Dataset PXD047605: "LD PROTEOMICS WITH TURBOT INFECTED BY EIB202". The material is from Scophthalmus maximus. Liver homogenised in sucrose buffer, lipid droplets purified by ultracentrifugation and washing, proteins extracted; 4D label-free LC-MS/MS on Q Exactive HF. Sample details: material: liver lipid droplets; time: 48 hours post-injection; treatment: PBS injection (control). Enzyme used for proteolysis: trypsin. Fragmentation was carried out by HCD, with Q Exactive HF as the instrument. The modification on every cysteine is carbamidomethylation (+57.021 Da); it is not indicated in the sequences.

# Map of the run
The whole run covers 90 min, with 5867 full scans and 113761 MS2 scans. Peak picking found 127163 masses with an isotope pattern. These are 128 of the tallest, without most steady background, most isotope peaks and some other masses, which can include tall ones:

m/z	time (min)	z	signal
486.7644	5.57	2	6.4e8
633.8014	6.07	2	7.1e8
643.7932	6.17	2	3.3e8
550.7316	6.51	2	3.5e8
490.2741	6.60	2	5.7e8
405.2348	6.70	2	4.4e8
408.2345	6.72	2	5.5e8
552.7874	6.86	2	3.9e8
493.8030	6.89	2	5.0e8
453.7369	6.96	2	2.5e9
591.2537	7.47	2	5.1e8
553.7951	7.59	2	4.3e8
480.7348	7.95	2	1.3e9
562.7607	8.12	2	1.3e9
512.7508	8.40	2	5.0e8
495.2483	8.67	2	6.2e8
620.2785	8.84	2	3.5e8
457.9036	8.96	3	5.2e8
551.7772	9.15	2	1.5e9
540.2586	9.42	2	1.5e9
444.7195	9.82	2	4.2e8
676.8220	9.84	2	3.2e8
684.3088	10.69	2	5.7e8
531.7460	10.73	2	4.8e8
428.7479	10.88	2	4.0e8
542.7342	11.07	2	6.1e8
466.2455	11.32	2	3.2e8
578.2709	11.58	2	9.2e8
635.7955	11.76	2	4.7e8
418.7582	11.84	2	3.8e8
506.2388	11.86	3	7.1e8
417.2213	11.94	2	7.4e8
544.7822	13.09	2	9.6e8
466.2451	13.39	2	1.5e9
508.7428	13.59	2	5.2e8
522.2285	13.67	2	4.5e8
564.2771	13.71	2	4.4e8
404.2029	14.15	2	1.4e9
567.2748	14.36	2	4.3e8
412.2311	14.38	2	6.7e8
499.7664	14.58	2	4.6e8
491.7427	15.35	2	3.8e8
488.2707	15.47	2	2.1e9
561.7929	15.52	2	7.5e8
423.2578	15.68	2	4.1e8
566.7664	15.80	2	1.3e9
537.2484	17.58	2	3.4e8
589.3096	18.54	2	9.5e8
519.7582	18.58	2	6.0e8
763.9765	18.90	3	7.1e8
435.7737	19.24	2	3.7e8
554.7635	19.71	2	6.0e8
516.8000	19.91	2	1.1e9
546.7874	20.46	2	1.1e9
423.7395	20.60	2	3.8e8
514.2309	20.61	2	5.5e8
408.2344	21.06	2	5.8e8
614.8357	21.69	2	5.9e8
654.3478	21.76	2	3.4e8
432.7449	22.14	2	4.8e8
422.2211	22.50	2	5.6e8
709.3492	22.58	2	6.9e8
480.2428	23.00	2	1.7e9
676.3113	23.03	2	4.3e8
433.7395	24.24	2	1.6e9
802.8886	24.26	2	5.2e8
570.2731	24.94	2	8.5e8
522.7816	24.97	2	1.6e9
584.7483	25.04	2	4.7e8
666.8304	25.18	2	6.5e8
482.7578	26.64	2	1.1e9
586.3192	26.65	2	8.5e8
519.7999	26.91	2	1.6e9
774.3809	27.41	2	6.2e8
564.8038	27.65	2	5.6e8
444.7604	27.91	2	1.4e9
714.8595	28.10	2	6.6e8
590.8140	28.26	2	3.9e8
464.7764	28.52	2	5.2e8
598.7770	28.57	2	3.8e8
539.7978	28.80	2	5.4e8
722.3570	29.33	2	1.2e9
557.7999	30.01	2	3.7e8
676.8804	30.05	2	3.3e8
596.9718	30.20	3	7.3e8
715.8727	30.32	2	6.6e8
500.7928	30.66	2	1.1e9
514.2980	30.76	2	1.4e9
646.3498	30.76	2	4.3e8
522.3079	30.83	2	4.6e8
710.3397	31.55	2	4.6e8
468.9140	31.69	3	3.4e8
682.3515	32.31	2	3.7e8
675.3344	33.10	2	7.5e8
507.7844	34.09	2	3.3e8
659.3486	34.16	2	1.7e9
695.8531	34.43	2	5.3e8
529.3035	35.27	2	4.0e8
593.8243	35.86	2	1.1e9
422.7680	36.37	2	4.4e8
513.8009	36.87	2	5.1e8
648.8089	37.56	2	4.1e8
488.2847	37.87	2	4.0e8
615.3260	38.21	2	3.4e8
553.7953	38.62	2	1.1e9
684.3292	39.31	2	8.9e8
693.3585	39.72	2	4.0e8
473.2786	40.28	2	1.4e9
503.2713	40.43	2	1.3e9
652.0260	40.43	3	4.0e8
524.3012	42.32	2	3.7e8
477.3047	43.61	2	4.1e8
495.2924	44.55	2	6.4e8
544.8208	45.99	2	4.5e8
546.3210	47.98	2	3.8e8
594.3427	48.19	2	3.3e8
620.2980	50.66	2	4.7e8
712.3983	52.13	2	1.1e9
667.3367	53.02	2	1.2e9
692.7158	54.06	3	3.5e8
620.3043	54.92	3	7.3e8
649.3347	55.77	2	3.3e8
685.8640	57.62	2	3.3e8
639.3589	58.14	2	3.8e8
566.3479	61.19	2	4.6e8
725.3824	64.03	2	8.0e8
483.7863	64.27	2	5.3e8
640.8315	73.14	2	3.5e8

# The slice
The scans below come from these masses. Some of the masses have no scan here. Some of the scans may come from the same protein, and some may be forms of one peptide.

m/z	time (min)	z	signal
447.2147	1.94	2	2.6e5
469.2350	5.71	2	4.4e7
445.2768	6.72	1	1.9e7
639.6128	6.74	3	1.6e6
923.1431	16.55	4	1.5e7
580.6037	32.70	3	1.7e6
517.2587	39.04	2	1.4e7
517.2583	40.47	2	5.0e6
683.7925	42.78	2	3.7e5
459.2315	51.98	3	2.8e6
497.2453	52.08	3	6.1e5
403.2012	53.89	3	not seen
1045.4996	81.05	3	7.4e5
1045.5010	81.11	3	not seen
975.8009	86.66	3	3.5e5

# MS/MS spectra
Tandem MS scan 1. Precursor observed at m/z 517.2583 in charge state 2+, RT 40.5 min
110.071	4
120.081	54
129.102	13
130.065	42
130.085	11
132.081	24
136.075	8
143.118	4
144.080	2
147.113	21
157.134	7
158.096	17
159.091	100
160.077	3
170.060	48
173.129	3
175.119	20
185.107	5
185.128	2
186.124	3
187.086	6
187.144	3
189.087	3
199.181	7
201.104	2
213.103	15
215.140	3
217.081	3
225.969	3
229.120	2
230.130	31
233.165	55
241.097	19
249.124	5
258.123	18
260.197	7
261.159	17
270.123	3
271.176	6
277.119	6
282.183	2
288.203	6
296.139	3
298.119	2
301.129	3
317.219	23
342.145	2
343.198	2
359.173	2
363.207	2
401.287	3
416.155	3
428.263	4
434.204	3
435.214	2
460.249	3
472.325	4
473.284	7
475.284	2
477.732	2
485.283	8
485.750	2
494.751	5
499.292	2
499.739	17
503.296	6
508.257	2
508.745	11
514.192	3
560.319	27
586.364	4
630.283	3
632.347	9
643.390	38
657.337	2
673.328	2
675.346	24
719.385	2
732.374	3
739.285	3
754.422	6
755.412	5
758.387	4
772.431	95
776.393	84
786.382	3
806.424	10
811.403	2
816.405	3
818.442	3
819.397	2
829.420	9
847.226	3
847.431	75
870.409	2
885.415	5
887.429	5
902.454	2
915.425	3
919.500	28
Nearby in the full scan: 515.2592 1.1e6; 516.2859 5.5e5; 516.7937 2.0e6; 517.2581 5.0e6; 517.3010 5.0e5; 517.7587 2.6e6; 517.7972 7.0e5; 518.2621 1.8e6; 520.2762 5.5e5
Peaks accounted for: y1 +K (147.11), y2 +L (260.20), y3 +G (317.22), y4 +W (503.30), y5 +G (560.32), y6 +D (675.35), y7 +T (776.39), y8 +A (847.43), b2 +WA (258.12), b3 +T (359.17), y1-H2O (129.10), y1-NH3 (130.09), y6-H2O (657.34), y7-H2O (758.39), y8-H2O (829.42), a2 (230.13), precursor-H2O 2+ (508.26), precursor-NH3 2+ (508.75), int(GWG) (301.13), int(DGWG) (416.16), immonium W (159.09)
Peptide: WATDGWGLK (0.99)

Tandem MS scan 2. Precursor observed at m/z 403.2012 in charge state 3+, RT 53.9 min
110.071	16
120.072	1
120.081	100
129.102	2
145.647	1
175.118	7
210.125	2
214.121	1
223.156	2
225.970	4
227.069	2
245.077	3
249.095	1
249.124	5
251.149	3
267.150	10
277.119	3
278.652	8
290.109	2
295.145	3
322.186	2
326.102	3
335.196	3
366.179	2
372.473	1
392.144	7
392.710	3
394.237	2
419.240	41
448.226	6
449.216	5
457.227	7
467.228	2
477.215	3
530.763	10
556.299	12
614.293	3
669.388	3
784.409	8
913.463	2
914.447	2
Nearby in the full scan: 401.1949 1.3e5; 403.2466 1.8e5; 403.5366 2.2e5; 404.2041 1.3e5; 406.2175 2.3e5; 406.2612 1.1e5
Peaks accounted for: y1 +R (175.12), y2 +F (322.19), y3 +P (419.24), y3 2+ (210.13), y4 +H (556.30), y4 2+ (278.65), y5 +L (669.39), y5 2+ (335.20), y6 +D (784.41), y6 2+ (392.71), y7 +E (913.46), y7 2+ (457.23), y8 2+ +F (530.76), b2 +FF (295.15), y7-H2O 2+ (448.23), a2 (267.15), int(LH-CO) (223.16), int(ED) (245.08), int(FE-CO) (249.12), int(LH) (251.15), int(FE) (277.12), int(DLH) (366.18), int(FED) (392.14), immonium H (110.07), immonium F (120.08)
Peptide: FFEDLHPFR (0.99)

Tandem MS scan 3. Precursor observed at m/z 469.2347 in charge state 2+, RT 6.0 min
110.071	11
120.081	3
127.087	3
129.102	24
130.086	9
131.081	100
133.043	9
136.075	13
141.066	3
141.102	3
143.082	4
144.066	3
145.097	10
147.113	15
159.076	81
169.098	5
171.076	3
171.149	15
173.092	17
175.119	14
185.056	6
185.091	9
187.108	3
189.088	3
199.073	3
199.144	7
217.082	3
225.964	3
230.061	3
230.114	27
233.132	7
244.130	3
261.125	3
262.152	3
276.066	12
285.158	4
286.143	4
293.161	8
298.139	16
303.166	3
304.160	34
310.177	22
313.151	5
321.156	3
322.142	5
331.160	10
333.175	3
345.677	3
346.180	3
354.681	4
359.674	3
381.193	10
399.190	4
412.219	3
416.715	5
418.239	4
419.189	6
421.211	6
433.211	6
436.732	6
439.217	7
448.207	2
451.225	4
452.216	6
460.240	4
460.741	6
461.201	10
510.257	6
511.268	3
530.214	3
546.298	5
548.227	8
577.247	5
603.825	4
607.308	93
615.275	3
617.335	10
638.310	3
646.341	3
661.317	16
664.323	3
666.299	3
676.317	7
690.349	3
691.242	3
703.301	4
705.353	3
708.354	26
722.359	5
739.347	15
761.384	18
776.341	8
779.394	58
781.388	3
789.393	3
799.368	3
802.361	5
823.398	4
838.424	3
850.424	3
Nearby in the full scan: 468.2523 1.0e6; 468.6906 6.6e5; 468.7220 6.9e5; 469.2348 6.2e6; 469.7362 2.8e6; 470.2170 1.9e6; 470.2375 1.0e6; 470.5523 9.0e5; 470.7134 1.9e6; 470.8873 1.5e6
Peaks accounted for: y1 +K (147.11), y2 +Y (310.18), y3 +E (439.22), y4 +A (510.26), y5 +P (607.31), y5 2+ (304.16), y6 +T (708.35), y6 2+ (354.68), y7 +A (779.39), y8 +A (850.42), b2 +SA (159.08), b3 +A (230.11), b4 +T (331.16), y1-H2O (129.10), y1-NH3 (130.09), y3-H2O (421.21), y6-H2O (690.35), y6-H2O 2+ (345.68), y7-H2O (761.38), y7-H2O 2+ (381.19), y8-H2O 2+ (416.72), b2-H2O (141.07), b4-H2O (313.15), a2 (131.08), a4 (303.17), int(PA-CO) (141.10), int(AA) (143.08), int(AT-CO) (145.10), int(PA) (169.10), int(AT) (173.09), int(AAT) (244.13), int(PAE) (298.14), int(TPAE) (399.19), int(PAEY) (461.20), immonium Y (136.08)
Peptide: SAATPAEYK (0.99)

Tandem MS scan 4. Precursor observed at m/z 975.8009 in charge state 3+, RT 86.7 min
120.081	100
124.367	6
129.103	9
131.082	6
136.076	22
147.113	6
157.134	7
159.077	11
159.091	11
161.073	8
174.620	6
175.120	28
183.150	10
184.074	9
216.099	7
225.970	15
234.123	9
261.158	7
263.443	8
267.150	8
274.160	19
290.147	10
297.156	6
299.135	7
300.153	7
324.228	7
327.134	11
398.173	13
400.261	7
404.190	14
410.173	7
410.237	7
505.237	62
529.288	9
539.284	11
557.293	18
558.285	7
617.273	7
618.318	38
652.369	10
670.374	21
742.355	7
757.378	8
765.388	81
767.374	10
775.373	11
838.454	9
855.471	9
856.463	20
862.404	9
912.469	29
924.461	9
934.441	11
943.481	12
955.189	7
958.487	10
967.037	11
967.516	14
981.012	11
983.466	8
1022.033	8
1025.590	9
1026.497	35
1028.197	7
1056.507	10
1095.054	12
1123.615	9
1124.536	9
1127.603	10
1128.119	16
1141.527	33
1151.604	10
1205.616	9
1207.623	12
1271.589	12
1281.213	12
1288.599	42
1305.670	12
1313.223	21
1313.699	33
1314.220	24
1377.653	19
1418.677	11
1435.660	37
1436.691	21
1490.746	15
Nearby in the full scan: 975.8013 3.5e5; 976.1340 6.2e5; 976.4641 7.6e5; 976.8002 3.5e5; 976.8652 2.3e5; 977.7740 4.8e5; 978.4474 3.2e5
Peaks accounted for: y1 +R (175.12), y2 +D (290.15), y3 +N (404.19), y4 +T (505.24), y5 +I (618.32), y6 +F (765.39), y7 +F (912.47), y8 +N (1026.50), y9 +D (1141.53), y10 +F (1288.60), y11 +F (1435.66), b2 +SA (159.08), b6 (557.29), b7 +L (670.37), b8 +W (856.46), b9 +S (943.48), b13 (1377.65), b14 +I (1490.75), y10-NH3 (1271.59), b4-H2O (297.16), b5-H2O (410.24), b6-H2O (539.28), b7-H2O (652.37), b8-H2O (838.45), b10-H2O (1056.51), a2 (131.08), int(TN) (216.10), int(IF) (261.16), int(FFD) (410.17), immonium F (120.08), immonium W (159.09)
Peptide: SAVGLELWSMTSDIFFDNFFITNDR (0.99)

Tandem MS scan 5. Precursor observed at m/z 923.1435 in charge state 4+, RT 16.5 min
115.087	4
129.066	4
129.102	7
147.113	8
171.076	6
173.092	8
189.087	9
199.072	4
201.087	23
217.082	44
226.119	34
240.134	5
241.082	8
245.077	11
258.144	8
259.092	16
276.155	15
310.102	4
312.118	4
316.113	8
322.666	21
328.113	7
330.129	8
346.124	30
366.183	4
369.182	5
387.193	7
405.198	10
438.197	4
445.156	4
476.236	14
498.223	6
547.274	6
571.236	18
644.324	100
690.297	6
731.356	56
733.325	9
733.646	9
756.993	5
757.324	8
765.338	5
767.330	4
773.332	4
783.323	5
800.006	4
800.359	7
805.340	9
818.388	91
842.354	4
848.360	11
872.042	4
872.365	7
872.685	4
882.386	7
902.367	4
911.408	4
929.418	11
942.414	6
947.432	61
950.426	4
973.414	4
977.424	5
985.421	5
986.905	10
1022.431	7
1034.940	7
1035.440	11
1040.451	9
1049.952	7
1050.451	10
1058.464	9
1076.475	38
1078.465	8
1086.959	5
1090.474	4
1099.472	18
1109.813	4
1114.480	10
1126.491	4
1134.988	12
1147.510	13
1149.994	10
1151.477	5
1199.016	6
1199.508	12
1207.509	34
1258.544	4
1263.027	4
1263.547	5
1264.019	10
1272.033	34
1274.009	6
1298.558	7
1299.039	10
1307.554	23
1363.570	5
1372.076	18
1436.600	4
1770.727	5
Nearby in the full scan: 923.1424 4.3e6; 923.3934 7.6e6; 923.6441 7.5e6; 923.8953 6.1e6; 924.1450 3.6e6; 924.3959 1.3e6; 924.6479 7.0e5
Peaks accounted for: y1 +K (147.11), y2 +E (276.16), y3 +E (405.20), y4 +A (476.24), y5 +A (547.27), y6 +P (644.32), y6 2+ (322.67), y7 +S (731.36), y7 2+ (366.18), y8 +S (818.39), y9 +E (947.43), y10 +E (1076.48), y11 +A (1147.51), y28 3+ (1040.45), b2 +TD (217.08), b3 +E (346.12), b5 +PQ (571.24), b7 +PD (783.32), b8 +V (882.39), b15 (1770.73), b17 2+ +KA (985.42), b18 2+ +E (1049.95), b19 2+ +E (1114.48), b20 2+ +A (1149.99), b21 2+ +D (1207.51), b21 3+ (805.34), b22 2+ +E (1272.03), b22 3+ (848.36), b23 2+ +A (1307.55), b23 3+ (872.04), b24 2+ +E (1372.08), b25 2+ +E (1436.60), y1-H2O (129.10), y2-H2O (258.14), y3-H2O (387.19), y9-H2O (929.42), y10-H2O (1058.46), y12-H2O (1258.54), y23-H2O 2+ (1274.01), b2-H2O (199.07), b3-H2O (328.11), b22-H2O 2+ (1263.03), b23-H2O 2+ (1298.56), b23-NH3 2+ (1299.04), b24-NH3 2+ (1363.57), a2 (189.09), int(AE-CO) (173.09), int(AE) (201.09), int(PQ) (226.12), int(PAA) (240.13), int(EE-H2O) (241.08), int(DE) (245.08), int(EE) (259.09), int(AEE-H2O) (312.12), int(EAD) (316.11), int(AEE) (330.13), int(PQPD) (438.20), int(EEAD) (445.16), int(PAAEE) (498.22), b18 2+ M+1 (1050.45)
Peptide: TDEPQPDVKDEEEEEKAEEADEAEESSPAAEEK (0.99)

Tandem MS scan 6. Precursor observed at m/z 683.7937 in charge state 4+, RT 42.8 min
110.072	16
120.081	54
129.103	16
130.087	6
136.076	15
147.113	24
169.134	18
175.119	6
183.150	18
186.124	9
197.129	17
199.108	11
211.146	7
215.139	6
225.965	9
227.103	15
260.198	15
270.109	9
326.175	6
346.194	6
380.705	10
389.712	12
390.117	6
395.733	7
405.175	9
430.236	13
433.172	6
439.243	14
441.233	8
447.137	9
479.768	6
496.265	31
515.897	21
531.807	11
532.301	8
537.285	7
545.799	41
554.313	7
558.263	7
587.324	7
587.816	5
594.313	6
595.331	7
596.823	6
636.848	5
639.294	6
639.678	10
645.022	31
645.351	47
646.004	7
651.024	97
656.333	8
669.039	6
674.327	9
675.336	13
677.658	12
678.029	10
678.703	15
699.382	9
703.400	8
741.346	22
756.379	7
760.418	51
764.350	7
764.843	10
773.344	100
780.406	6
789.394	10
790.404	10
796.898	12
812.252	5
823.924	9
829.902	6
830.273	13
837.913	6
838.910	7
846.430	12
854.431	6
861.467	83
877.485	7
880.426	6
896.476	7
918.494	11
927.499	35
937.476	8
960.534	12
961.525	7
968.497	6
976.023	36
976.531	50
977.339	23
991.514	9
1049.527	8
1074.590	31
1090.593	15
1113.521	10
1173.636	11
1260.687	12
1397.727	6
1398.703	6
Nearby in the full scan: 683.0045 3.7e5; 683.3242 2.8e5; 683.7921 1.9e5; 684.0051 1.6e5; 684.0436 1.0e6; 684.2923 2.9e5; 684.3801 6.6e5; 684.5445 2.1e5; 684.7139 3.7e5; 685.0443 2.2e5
Peaks accounted for: -
Peptide: no confident match
Seems to contain ions of: VPETLIHSVNVTGTENVIK [z=3] - y1 (147.11), b2 (197.13), y2 (260.20), y6 (703.40), y7 (760.42), y8 (861.47), y9 (960.53), b10 (1090.59), y12 (1260.69)

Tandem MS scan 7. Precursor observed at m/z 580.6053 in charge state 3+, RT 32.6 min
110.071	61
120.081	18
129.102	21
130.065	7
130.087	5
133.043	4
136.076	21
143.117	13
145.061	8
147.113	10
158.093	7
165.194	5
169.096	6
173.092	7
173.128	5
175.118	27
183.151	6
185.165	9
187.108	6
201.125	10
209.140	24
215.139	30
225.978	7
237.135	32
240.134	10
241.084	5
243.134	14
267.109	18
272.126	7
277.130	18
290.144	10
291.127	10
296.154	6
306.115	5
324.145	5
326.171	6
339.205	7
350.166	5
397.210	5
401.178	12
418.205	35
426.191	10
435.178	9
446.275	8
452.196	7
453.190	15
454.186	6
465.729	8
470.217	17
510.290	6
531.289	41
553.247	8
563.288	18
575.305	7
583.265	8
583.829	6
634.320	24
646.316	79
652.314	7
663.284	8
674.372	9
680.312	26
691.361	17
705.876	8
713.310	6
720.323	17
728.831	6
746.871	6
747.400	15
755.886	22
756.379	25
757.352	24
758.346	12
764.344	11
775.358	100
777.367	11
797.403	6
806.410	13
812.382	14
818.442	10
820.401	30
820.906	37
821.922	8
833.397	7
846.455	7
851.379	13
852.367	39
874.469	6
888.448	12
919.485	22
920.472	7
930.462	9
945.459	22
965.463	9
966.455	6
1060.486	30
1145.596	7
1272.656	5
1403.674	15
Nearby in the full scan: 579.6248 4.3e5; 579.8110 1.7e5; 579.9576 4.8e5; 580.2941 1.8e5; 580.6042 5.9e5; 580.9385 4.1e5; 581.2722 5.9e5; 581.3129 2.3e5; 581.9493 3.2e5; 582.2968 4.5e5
Peaks accounted for: y1 +R (175.12), y2 +D (290.14), y3 +Q (418.21), y4 +I (531.29), y5 +D (646.32), y6 +E (775.36), y7 +L (888.45), y8 +G (945.46), y9 +N[Deamidated] (1060.49), b2 +HE (267.11), b3 +W (453.19), b4 2+ +Q (291.13), b5 +V (680.31), b7 +N[Deamidated]G (852.37), b8 +L (965.46), y1-NH3 (158.09), y3-NH3 (401.18), y6-H2O (757.35), y6-NH3 (758.35), y12-NH3 2+ (728.83), b3-H2O (435.18), b5-NH3 (663.28), int(LE-CO) (215.14), int(LE) (243.13), int(VN[Deamidated]G) (272.13), immonium H (110.07)
Peptide: HEWQVN[Deamidated]GLEDIQDR (0.99)

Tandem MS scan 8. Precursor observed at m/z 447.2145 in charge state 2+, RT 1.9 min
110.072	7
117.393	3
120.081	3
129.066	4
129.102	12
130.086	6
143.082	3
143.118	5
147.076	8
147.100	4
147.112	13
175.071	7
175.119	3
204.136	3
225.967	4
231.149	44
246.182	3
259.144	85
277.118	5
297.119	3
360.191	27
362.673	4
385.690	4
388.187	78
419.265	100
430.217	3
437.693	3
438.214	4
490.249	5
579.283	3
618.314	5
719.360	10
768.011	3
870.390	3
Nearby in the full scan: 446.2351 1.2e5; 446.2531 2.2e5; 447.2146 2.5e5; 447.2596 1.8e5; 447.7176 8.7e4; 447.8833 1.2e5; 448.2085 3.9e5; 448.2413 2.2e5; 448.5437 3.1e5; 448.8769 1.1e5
Peaks accounted for: y1 +K (147.11), y2 +V (246.18), y4 +DE (490.25), y5 +Q (618.31), y6 +T (719.36), b2 +SS (175.07), y1-H2O (129.10), y1-NH3 (130.09), a2 (147.08), precursor-H2O 2+ (438.21)
Peptide: SSTQDEVK (0.90)

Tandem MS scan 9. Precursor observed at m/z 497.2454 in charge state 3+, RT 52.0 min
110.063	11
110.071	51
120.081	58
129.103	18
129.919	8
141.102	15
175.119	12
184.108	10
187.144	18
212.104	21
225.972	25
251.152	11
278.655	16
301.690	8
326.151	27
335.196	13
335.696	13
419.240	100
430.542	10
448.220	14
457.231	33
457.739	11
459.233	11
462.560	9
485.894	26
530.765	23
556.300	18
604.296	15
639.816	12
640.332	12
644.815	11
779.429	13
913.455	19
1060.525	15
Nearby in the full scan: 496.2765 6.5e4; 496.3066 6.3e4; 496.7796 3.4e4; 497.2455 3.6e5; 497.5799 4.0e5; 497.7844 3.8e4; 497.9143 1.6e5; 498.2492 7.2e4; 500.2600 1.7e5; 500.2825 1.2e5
Relative to scan 2, this peptide measures about 282.13 Da heavier. The peaks in common include that scan's y1, y3, y4, y4 2+, y5 2+, y7, y7 2+ and y8 2+.
Peaks accounted for: y1 +R (175.12), y3 +PF (419.24), y4 +H (556.30), y4 2+ (278.66), y5 2+ +L (335.20), y7 +ED (913.46), y7 2+ (457.23), y8 +F (1060.53), y8 2+ (530.77), y9 2+ +F (604.30), y10 2+ +A (639.82), y11 3+ +P (459.23), b2 +NP (212.10), a2 (184.11), int(LH) (251.15), immonium H (110.07), immonium F (120.08)
Peptide: NPAFFEDLHPFR (0.99)

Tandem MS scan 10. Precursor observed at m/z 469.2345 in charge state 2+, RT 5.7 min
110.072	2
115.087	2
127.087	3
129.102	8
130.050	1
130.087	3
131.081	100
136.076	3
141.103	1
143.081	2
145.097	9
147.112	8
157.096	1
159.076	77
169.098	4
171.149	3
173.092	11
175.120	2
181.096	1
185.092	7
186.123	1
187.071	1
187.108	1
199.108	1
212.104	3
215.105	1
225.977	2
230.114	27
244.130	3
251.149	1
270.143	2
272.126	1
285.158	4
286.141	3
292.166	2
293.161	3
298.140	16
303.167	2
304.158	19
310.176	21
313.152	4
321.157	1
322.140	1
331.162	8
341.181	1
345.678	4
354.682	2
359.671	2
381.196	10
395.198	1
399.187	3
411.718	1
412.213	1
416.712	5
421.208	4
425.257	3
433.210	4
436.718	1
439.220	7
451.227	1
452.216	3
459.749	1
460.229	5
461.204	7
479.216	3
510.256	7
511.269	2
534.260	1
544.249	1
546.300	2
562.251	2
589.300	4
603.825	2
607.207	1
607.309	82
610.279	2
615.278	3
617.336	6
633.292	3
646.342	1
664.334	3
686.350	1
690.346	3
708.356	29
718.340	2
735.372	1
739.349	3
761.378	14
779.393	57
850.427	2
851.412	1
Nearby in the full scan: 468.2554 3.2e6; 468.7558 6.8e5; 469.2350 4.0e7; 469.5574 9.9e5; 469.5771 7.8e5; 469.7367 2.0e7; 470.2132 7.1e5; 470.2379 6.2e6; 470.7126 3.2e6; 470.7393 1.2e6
The same precursor as scan 3 and at about the same time. Recurring here: scan 3's y3, y4, y5, y5 2+, y6, y6 2+, y7 and y8.
Peaks accounted for: y1 +K (147.11), y2 +Y (310.18), y3 +E (439.22), y4 +A (510.26), y5 +P (607.31), y5 2+ (304.16), y6 +T (708.36), y6 2+ (354.68), y7 +A (779.39), y8 +A (850.43), b2 +SA (159.08), b3 +A (230.11), b4 +T (331.16), y1-H2O (129.10), y1-NH3 (130.09), y2-H2O (292.17), y3-H2O (421.21), y5-H2O (589.30), y6-H2O (690.35), y6-H2O 2+ (345.68), y7-H2O (761.38), y7-H2O 2+ (381.20), y8-H2O 2+ (416.71), b3-H2O (212.10), b4-H2O (313.15), b7-H2O (610.28), a2 (131.08), a4 (303.17), precursor-H2O 2+ (460.23), int(AA-CO) (115.09), int(PA-CO) (141.10), int(AA) (143.08), int(AT-CO) (145.10), int(PA) (169.10), int(AT) (173.09), int(TP-H2O) (181.10), int(TP) (199.11), int(AAT) (244.13), int(ATP) (270.14), int(PAE) (298.14), int(AATP) (341.18), int(TPAE) (399.19), int(PAEY) (461.20), immonium Y (136.08)
Peptide: SAATPAEYK (0.99)

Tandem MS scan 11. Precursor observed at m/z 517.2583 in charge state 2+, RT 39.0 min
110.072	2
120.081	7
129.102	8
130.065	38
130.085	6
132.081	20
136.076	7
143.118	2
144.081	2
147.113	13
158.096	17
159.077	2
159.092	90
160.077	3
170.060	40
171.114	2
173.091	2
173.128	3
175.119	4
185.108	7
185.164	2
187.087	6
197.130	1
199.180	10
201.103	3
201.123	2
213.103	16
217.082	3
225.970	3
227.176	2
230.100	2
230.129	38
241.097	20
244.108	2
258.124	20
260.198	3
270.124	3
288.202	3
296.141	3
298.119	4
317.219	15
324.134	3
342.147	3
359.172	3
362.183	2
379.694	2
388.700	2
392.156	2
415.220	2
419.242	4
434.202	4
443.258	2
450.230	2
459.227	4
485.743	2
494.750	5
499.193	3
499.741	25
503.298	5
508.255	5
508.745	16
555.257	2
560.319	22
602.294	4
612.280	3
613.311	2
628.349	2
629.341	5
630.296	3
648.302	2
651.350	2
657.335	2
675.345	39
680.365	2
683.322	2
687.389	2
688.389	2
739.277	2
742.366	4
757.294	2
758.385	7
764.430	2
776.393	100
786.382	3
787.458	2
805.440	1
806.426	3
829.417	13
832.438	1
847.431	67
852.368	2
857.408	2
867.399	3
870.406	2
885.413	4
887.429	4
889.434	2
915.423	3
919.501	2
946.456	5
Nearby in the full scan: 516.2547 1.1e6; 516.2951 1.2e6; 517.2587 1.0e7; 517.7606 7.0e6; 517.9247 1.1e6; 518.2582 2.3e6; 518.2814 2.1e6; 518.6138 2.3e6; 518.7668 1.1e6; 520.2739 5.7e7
Same precursor as scan 1. Recurring here: scan 1's y1, y2, y3, y4, y5, y6, y7 and y8.
Peaks accounted for: y1 +K (147.11), y2 +L (260.20), y3 +G (317.22), y4 +W (503.30), y5 +G (560.32), y6 +D (675.35), y7 +T (776.39), y7 2+ (388.70), y8 +A (847.43), b2 +WA (258.12), b3 +T (359.17), y1-H2O (129.10), y1-NH3 (130.09), y6-H2O (657.34), y7-H2O (758.39), y7-H2O 2+ (379.69), y8-H2O (829.42), a2 (230.13), precursor-H2O 2+ (508.26), precursor-NH3 2+ (508.75), int(GL-CO) (143.12), int(GL) (171.11), int(AT) (173.09), int(TD) (217.08), int(GW) (244.11), immonium W (159.09)
Peptide: WATDGWGLK (0.99)
Likely also present: ILTDYGFEGHPFR [z=3] - y1 (175.12), b2 (227.18), y3 (419.24), y6 (742.37), y7 (889.43), y8 (946.46)

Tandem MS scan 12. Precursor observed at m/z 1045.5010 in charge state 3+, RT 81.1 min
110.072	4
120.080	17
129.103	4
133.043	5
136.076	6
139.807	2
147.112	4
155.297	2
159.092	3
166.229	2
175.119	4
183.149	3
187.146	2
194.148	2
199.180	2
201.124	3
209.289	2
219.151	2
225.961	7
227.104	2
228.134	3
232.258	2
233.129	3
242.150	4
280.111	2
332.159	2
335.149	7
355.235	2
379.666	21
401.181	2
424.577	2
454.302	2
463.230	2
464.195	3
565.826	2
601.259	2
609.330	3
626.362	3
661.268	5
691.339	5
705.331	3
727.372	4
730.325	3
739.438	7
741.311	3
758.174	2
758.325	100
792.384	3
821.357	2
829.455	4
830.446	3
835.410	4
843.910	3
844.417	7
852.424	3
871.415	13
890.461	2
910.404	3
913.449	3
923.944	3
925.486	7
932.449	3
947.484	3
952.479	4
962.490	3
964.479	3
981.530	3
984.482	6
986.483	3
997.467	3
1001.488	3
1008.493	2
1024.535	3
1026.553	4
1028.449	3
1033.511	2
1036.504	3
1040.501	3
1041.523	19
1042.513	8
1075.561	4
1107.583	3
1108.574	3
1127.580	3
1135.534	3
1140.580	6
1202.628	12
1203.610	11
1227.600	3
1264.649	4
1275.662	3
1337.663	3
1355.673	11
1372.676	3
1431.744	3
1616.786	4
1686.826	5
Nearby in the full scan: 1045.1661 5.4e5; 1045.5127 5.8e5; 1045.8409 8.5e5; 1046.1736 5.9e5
Peaks accounted for: y1 +R (175.12), y2 +C (335.15), y5 +PND (661.27), y6 +P (758.33), y6 2+ (379.67), y7 +L (871.42), y8 +L (984.48), y9 +G (1041.52), y10 +V (1140.58), b2 +QI (242.15), b3 +L (355.24), b4 +V (454.30), b6 +GD (626.36), b7 +I (739.44), b9 +GE (925.49), b10 +T (1026.55), b13 +VDD (1355.67), b16 +PYA (1686.83), y6-NH3 (741.31), b6-NH3 (609.33), b11-H2O (1107.58), b11-NH3 (1108.57), b13-H2O (1337.66), int(TV) (201.12), int(PYA) (332.16), int(CFVG) (464.20), immonium F (120.08), immonium C(cam) (133.04), immonium Y (136.08)
Peptide: QILVGDIGETVDDPYACFVGLLPPNDCR at M+1 (0.99)

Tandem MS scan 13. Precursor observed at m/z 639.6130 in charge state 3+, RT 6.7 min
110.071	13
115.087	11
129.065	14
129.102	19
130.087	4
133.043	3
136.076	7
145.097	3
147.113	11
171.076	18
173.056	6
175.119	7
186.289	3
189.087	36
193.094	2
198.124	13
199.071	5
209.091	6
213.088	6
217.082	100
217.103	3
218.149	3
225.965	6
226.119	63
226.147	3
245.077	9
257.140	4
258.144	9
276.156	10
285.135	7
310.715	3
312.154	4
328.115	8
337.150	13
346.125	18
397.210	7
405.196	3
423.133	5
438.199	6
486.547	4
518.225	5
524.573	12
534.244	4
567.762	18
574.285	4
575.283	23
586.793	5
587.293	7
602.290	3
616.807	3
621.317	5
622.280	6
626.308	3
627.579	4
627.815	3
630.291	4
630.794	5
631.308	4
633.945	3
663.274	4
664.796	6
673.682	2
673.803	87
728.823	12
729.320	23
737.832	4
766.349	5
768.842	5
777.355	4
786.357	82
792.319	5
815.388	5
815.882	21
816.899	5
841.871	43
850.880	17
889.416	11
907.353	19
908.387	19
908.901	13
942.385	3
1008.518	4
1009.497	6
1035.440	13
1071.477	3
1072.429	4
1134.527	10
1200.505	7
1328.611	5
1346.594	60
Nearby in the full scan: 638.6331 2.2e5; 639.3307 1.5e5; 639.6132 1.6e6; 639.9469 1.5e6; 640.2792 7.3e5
Relative to scan 5, the neutral mass is about 1772.73 Da lighter. The peaks in common include that scan's b2, b3, y1, y2 and y3.
Peaks accounted for: y1 +K (147.11), y2 +E (276.16), y3 +E (405.20), y4 +E (534.24), y5 +E (663.27), y6 +E (792.32), y7 +D (907.35), y8 +K (1035.44), y8 2+ (518.23), y9 +V (1134.53), y9 2+ (567.76), y11 +PD (1346.59), y11 2+ (673.80), y12 2+ +Q (737.83), y13 2+ +P (786.36), y13 3+ (524.57), y14 2+ +E (850.88), y15 2+ +D (908.39), b2 +TD (217.08), b3 +E (346.13), y1-H2O (129.10), y1-NH3 (130.09), y2-H2O (258.14), y11-H2O 2+ (664.80), y12-H2O 2+ (728.82), y12-NH3 2+ (729.32), y13-H2O 2+ (777.36), y14-H2O 2+ (841.87), b2-H2O (199.07), b3-H2O (328.12), a2 (189.09), precursor-NH3 3+ (633.95), int(PQ-CO) (198.12), int(PD) (213.09), int(PQ) (226.12), int(DE) (245.08), int(PDV) (312.15), int(PQPD) (438.20)
Peptide: TDEPQPDVKDEEEEEK (0.99)

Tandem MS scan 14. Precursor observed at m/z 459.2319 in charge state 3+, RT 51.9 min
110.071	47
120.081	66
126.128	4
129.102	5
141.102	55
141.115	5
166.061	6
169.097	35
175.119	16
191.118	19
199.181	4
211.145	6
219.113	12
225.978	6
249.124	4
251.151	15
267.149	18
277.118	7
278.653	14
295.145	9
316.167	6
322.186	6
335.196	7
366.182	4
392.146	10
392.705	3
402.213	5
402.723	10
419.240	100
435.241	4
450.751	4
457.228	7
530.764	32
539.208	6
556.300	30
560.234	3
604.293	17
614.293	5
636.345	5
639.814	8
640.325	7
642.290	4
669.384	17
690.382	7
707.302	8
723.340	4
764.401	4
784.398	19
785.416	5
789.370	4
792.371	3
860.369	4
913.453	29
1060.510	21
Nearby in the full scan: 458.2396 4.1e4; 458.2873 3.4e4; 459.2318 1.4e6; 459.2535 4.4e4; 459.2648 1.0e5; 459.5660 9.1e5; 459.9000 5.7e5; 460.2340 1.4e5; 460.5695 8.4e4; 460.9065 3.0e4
Against scan 9, this peptide measures about 114.04 Da lighter. Shared peaks include that scan's y4 2+, y5 2+, y7, y7 2+, y8, y8 2+, y9 2+ and y10 2+.
Peaks accounted for: y1 +R (175.12), y2 +F (322.19), y3 +P (419.24), y4 +H (556.30), y4 2+ (278.65), y5 +L (669.38), y5 2+ (335.20), y6 +D (784.40), y6 2+ (392.71), y7 +E (913.45), y7 2+ (457.23), y8 +F (1060.51), y8 2+ (530.76), y9 2+ +F (604.29), y10 2+ +A (639.81), b2 +PA (169.10), b3 +F (316.17), b6 +FED (707.30), y3-NH3 (402.21), a2 (141.10), int(AF-CO) (191.12), int(AF) (219.11), int(FE-CO) (249.12), int(LH) (251.15), int(FF-CO) (267.15), int(FE) (277.12), int(FF) (295.15), int(AFF) (366.18), int(FED) (392.15), immonium H (110.07), immonium F (120.08)
Peptide: PAFFEDLHPFR (0.99)

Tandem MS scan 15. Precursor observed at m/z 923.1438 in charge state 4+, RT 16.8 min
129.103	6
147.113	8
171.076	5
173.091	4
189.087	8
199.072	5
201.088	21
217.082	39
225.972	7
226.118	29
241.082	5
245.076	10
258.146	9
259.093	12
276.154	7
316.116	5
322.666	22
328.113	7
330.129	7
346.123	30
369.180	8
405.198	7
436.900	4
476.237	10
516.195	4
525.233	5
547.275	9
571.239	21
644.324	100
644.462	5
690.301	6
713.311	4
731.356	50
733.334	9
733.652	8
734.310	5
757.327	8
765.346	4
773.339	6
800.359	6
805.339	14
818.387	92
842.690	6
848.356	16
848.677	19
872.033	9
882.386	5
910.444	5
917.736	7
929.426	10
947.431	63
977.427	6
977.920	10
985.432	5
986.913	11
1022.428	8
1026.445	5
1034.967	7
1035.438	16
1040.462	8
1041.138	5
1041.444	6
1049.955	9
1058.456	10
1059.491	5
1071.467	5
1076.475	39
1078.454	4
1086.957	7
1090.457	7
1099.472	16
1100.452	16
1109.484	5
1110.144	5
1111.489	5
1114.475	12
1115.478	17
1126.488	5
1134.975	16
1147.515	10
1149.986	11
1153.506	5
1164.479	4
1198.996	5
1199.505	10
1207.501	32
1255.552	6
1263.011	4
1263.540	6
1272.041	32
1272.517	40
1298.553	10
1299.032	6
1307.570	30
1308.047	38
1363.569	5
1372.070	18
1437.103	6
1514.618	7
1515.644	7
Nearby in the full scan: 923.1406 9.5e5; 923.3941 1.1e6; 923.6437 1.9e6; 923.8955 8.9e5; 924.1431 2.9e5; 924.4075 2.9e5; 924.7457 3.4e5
The same precursor as scan 5 and at about the same time. Recurring here: that scan's y6, y6 2+, y7, y8, y9, y10, y11 and y28 3+.
Peaks accounted for: y1 +K (147.11), y2 +E (276.15), y3 +E (405.20), y4 +A (476.24), y5 +A (547.28), y6 +P (644.32), y6 2+ (322.67), y7 +S (731.36), y8 +S (818.39), y9 +E (947.43), y10 +E (1076.48), y11 +A (1147.52), y28 3+ (1040.46), y30 3+ +PQ (1115.48), b2 +TD (217.08), b3 +E (346.12), b5 +PQ (571.24), b8 +PDV (882.39), b17 2+ (985.43), b18 2+ +E (1049.96), b19 2+ +E (1114.48), b20 2+ +A (1149.99), b21 2+ +D (1207.50), b21 3+ (805.34), b22 2+ +E (1272.04), b22 3+ (848.36), b23 3+ +A (872.03), b24 2+ +E (1372.07), y1-H2O (129.10), y2-H2O (258.15), y9-H2O (929.43), y10-H2O (1058.46), b2-H2O (199.07), b3-H2O (328.11), b18-NH3 2+ (1041.44), b21-NH3 2+ (1199.00), b22-H2O 2+ (1263.01), b23-H2O 2+ (1298.55), b23-NH3 2+ (1299.03), b24-NH3 2+ (1363.57), b27-H2O 2+ (1514.62), a2 (189.09), int(AE-CO) (173.09), int(AE) (201.09), int(PQ) (226.12), int(EE-H2O) (241.08), int(DE) (245.08), int(EE) (259.09), int(EAD) (316.12), int(AEE) (330.13), int(PAAE) (369.18), b21-NH3 2+ M+1 (1199.51)
Peptide: TDEPQPDVKDEEEEEKAEEADEAEESSPAAEEK (0.99)

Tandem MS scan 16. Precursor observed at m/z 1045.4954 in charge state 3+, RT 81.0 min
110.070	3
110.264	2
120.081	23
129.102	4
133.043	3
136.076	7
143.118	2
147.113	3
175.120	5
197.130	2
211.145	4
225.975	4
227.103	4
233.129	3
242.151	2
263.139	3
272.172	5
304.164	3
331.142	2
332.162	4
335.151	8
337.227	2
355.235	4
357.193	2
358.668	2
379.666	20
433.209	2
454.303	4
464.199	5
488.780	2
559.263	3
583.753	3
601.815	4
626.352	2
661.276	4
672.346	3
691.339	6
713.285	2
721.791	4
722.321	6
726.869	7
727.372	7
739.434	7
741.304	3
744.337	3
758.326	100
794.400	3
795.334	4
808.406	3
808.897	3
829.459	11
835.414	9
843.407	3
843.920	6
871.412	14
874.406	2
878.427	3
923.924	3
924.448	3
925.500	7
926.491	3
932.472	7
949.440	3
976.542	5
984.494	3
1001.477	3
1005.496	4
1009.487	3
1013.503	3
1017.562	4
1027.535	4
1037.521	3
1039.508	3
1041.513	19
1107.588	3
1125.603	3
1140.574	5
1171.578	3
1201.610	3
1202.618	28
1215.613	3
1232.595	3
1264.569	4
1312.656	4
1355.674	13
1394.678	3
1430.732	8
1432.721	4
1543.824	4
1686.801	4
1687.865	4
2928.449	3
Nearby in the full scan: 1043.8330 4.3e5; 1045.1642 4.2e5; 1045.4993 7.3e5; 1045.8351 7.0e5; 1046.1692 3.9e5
Peaks accounted for: y1 +R (175.12), y2 +C (335.15), y5 +PND (661.28), y5 2+ (331.14), y6 +P (758.33), y6 2+ (379.67), y7 +L (871.41), y8 +L (984.49), y9 +G (1041.51), y10 +V (1140.57), b2 +QI (242.15), b3 +L (355.24), b4 +V (454.30), b6 +GD (626.35), b7 +I (739.43), b9 +GE (925.50), b11 +TV (1125.60), b13 +DD (1355.67), b16 +PYA (1686.80), y6-NH3 (741.30), b3-H2O (337.23), precursor-NH3 3+ (1039.51), int(LP) (211.15), int(FVG) (304.16), int(PYA) (332.16), int(CFVG) (464.20), immonium F (120.08), immonium C(cam) (133.04), immonium Y (136.08)
Peptide: QILVGDIGETVDDPYACFVGLLPPNDCR at M+1 (0.90)

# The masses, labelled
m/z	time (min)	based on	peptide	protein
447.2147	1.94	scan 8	SSTQDEVK	ADF-H domain-containing protein (A0A6A4TBB5)
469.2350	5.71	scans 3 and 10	SAATPAEYK	Calnexin (A0A6A4T240)
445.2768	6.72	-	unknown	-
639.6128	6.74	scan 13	TDEPQPDVKDEEEEEK	Calnexin (A0A6A4T240)
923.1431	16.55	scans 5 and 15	TDEPQPDVKDEEEEEKAEEADEAEESSPAAEEK	Calnexin (A0A6A4T240)
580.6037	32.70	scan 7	HEWQVN[Deamidated]GLEDIQDR	ADF-H domain-containing protein (A0A6A4TBB5)
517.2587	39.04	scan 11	WATDGWGLK	Calnexin (A0A6A4T240)
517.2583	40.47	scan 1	WATDGWGLK	Calnexin (A0A6A4T240)
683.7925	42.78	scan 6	unknown	-
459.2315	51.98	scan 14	PAFFEDLHPFR	Calnexin (A0A6A4T240)
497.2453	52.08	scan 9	NPAFFEDLHPFR	Calnexin (A0A6A4T240)
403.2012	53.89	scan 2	FFEDLHPFR	Calnexin (A0A6A4T240)
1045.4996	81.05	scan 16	QILVGDIGETVDDPYACFVGLLPPNDCR at M+1	ADF-H domain-containing protein (A0A6A4TBB5)
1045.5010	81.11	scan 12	QILVGDIGETVDDPYACFVGLLPPNDCR at M+1	ADF-H domain-containing protein (A0A6A4TBB5)
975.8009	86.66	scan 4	SAVGLELWSMTSDIFFDNFFITNDR	Calnexin (A0A6A4T240)

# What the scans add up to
- Scans 1, 2, 3, 4, 5, 9, 10, 11, 13, 14 and 15: 8 peptides of Calnexin (F2P81_008372, A0A6A4T240). These scans cover residues 410-421, 426-450, 456-464, 515-523 and 525-557 of its 610 residues.
- Scans 7, 8, 12 and 16: 3 peptides of ADF-H domain-containing protein (F2P81_002935, A0A6A4TBB5). These scans cover residues 85-92, 116-143 and 195-208 of its 228 residues.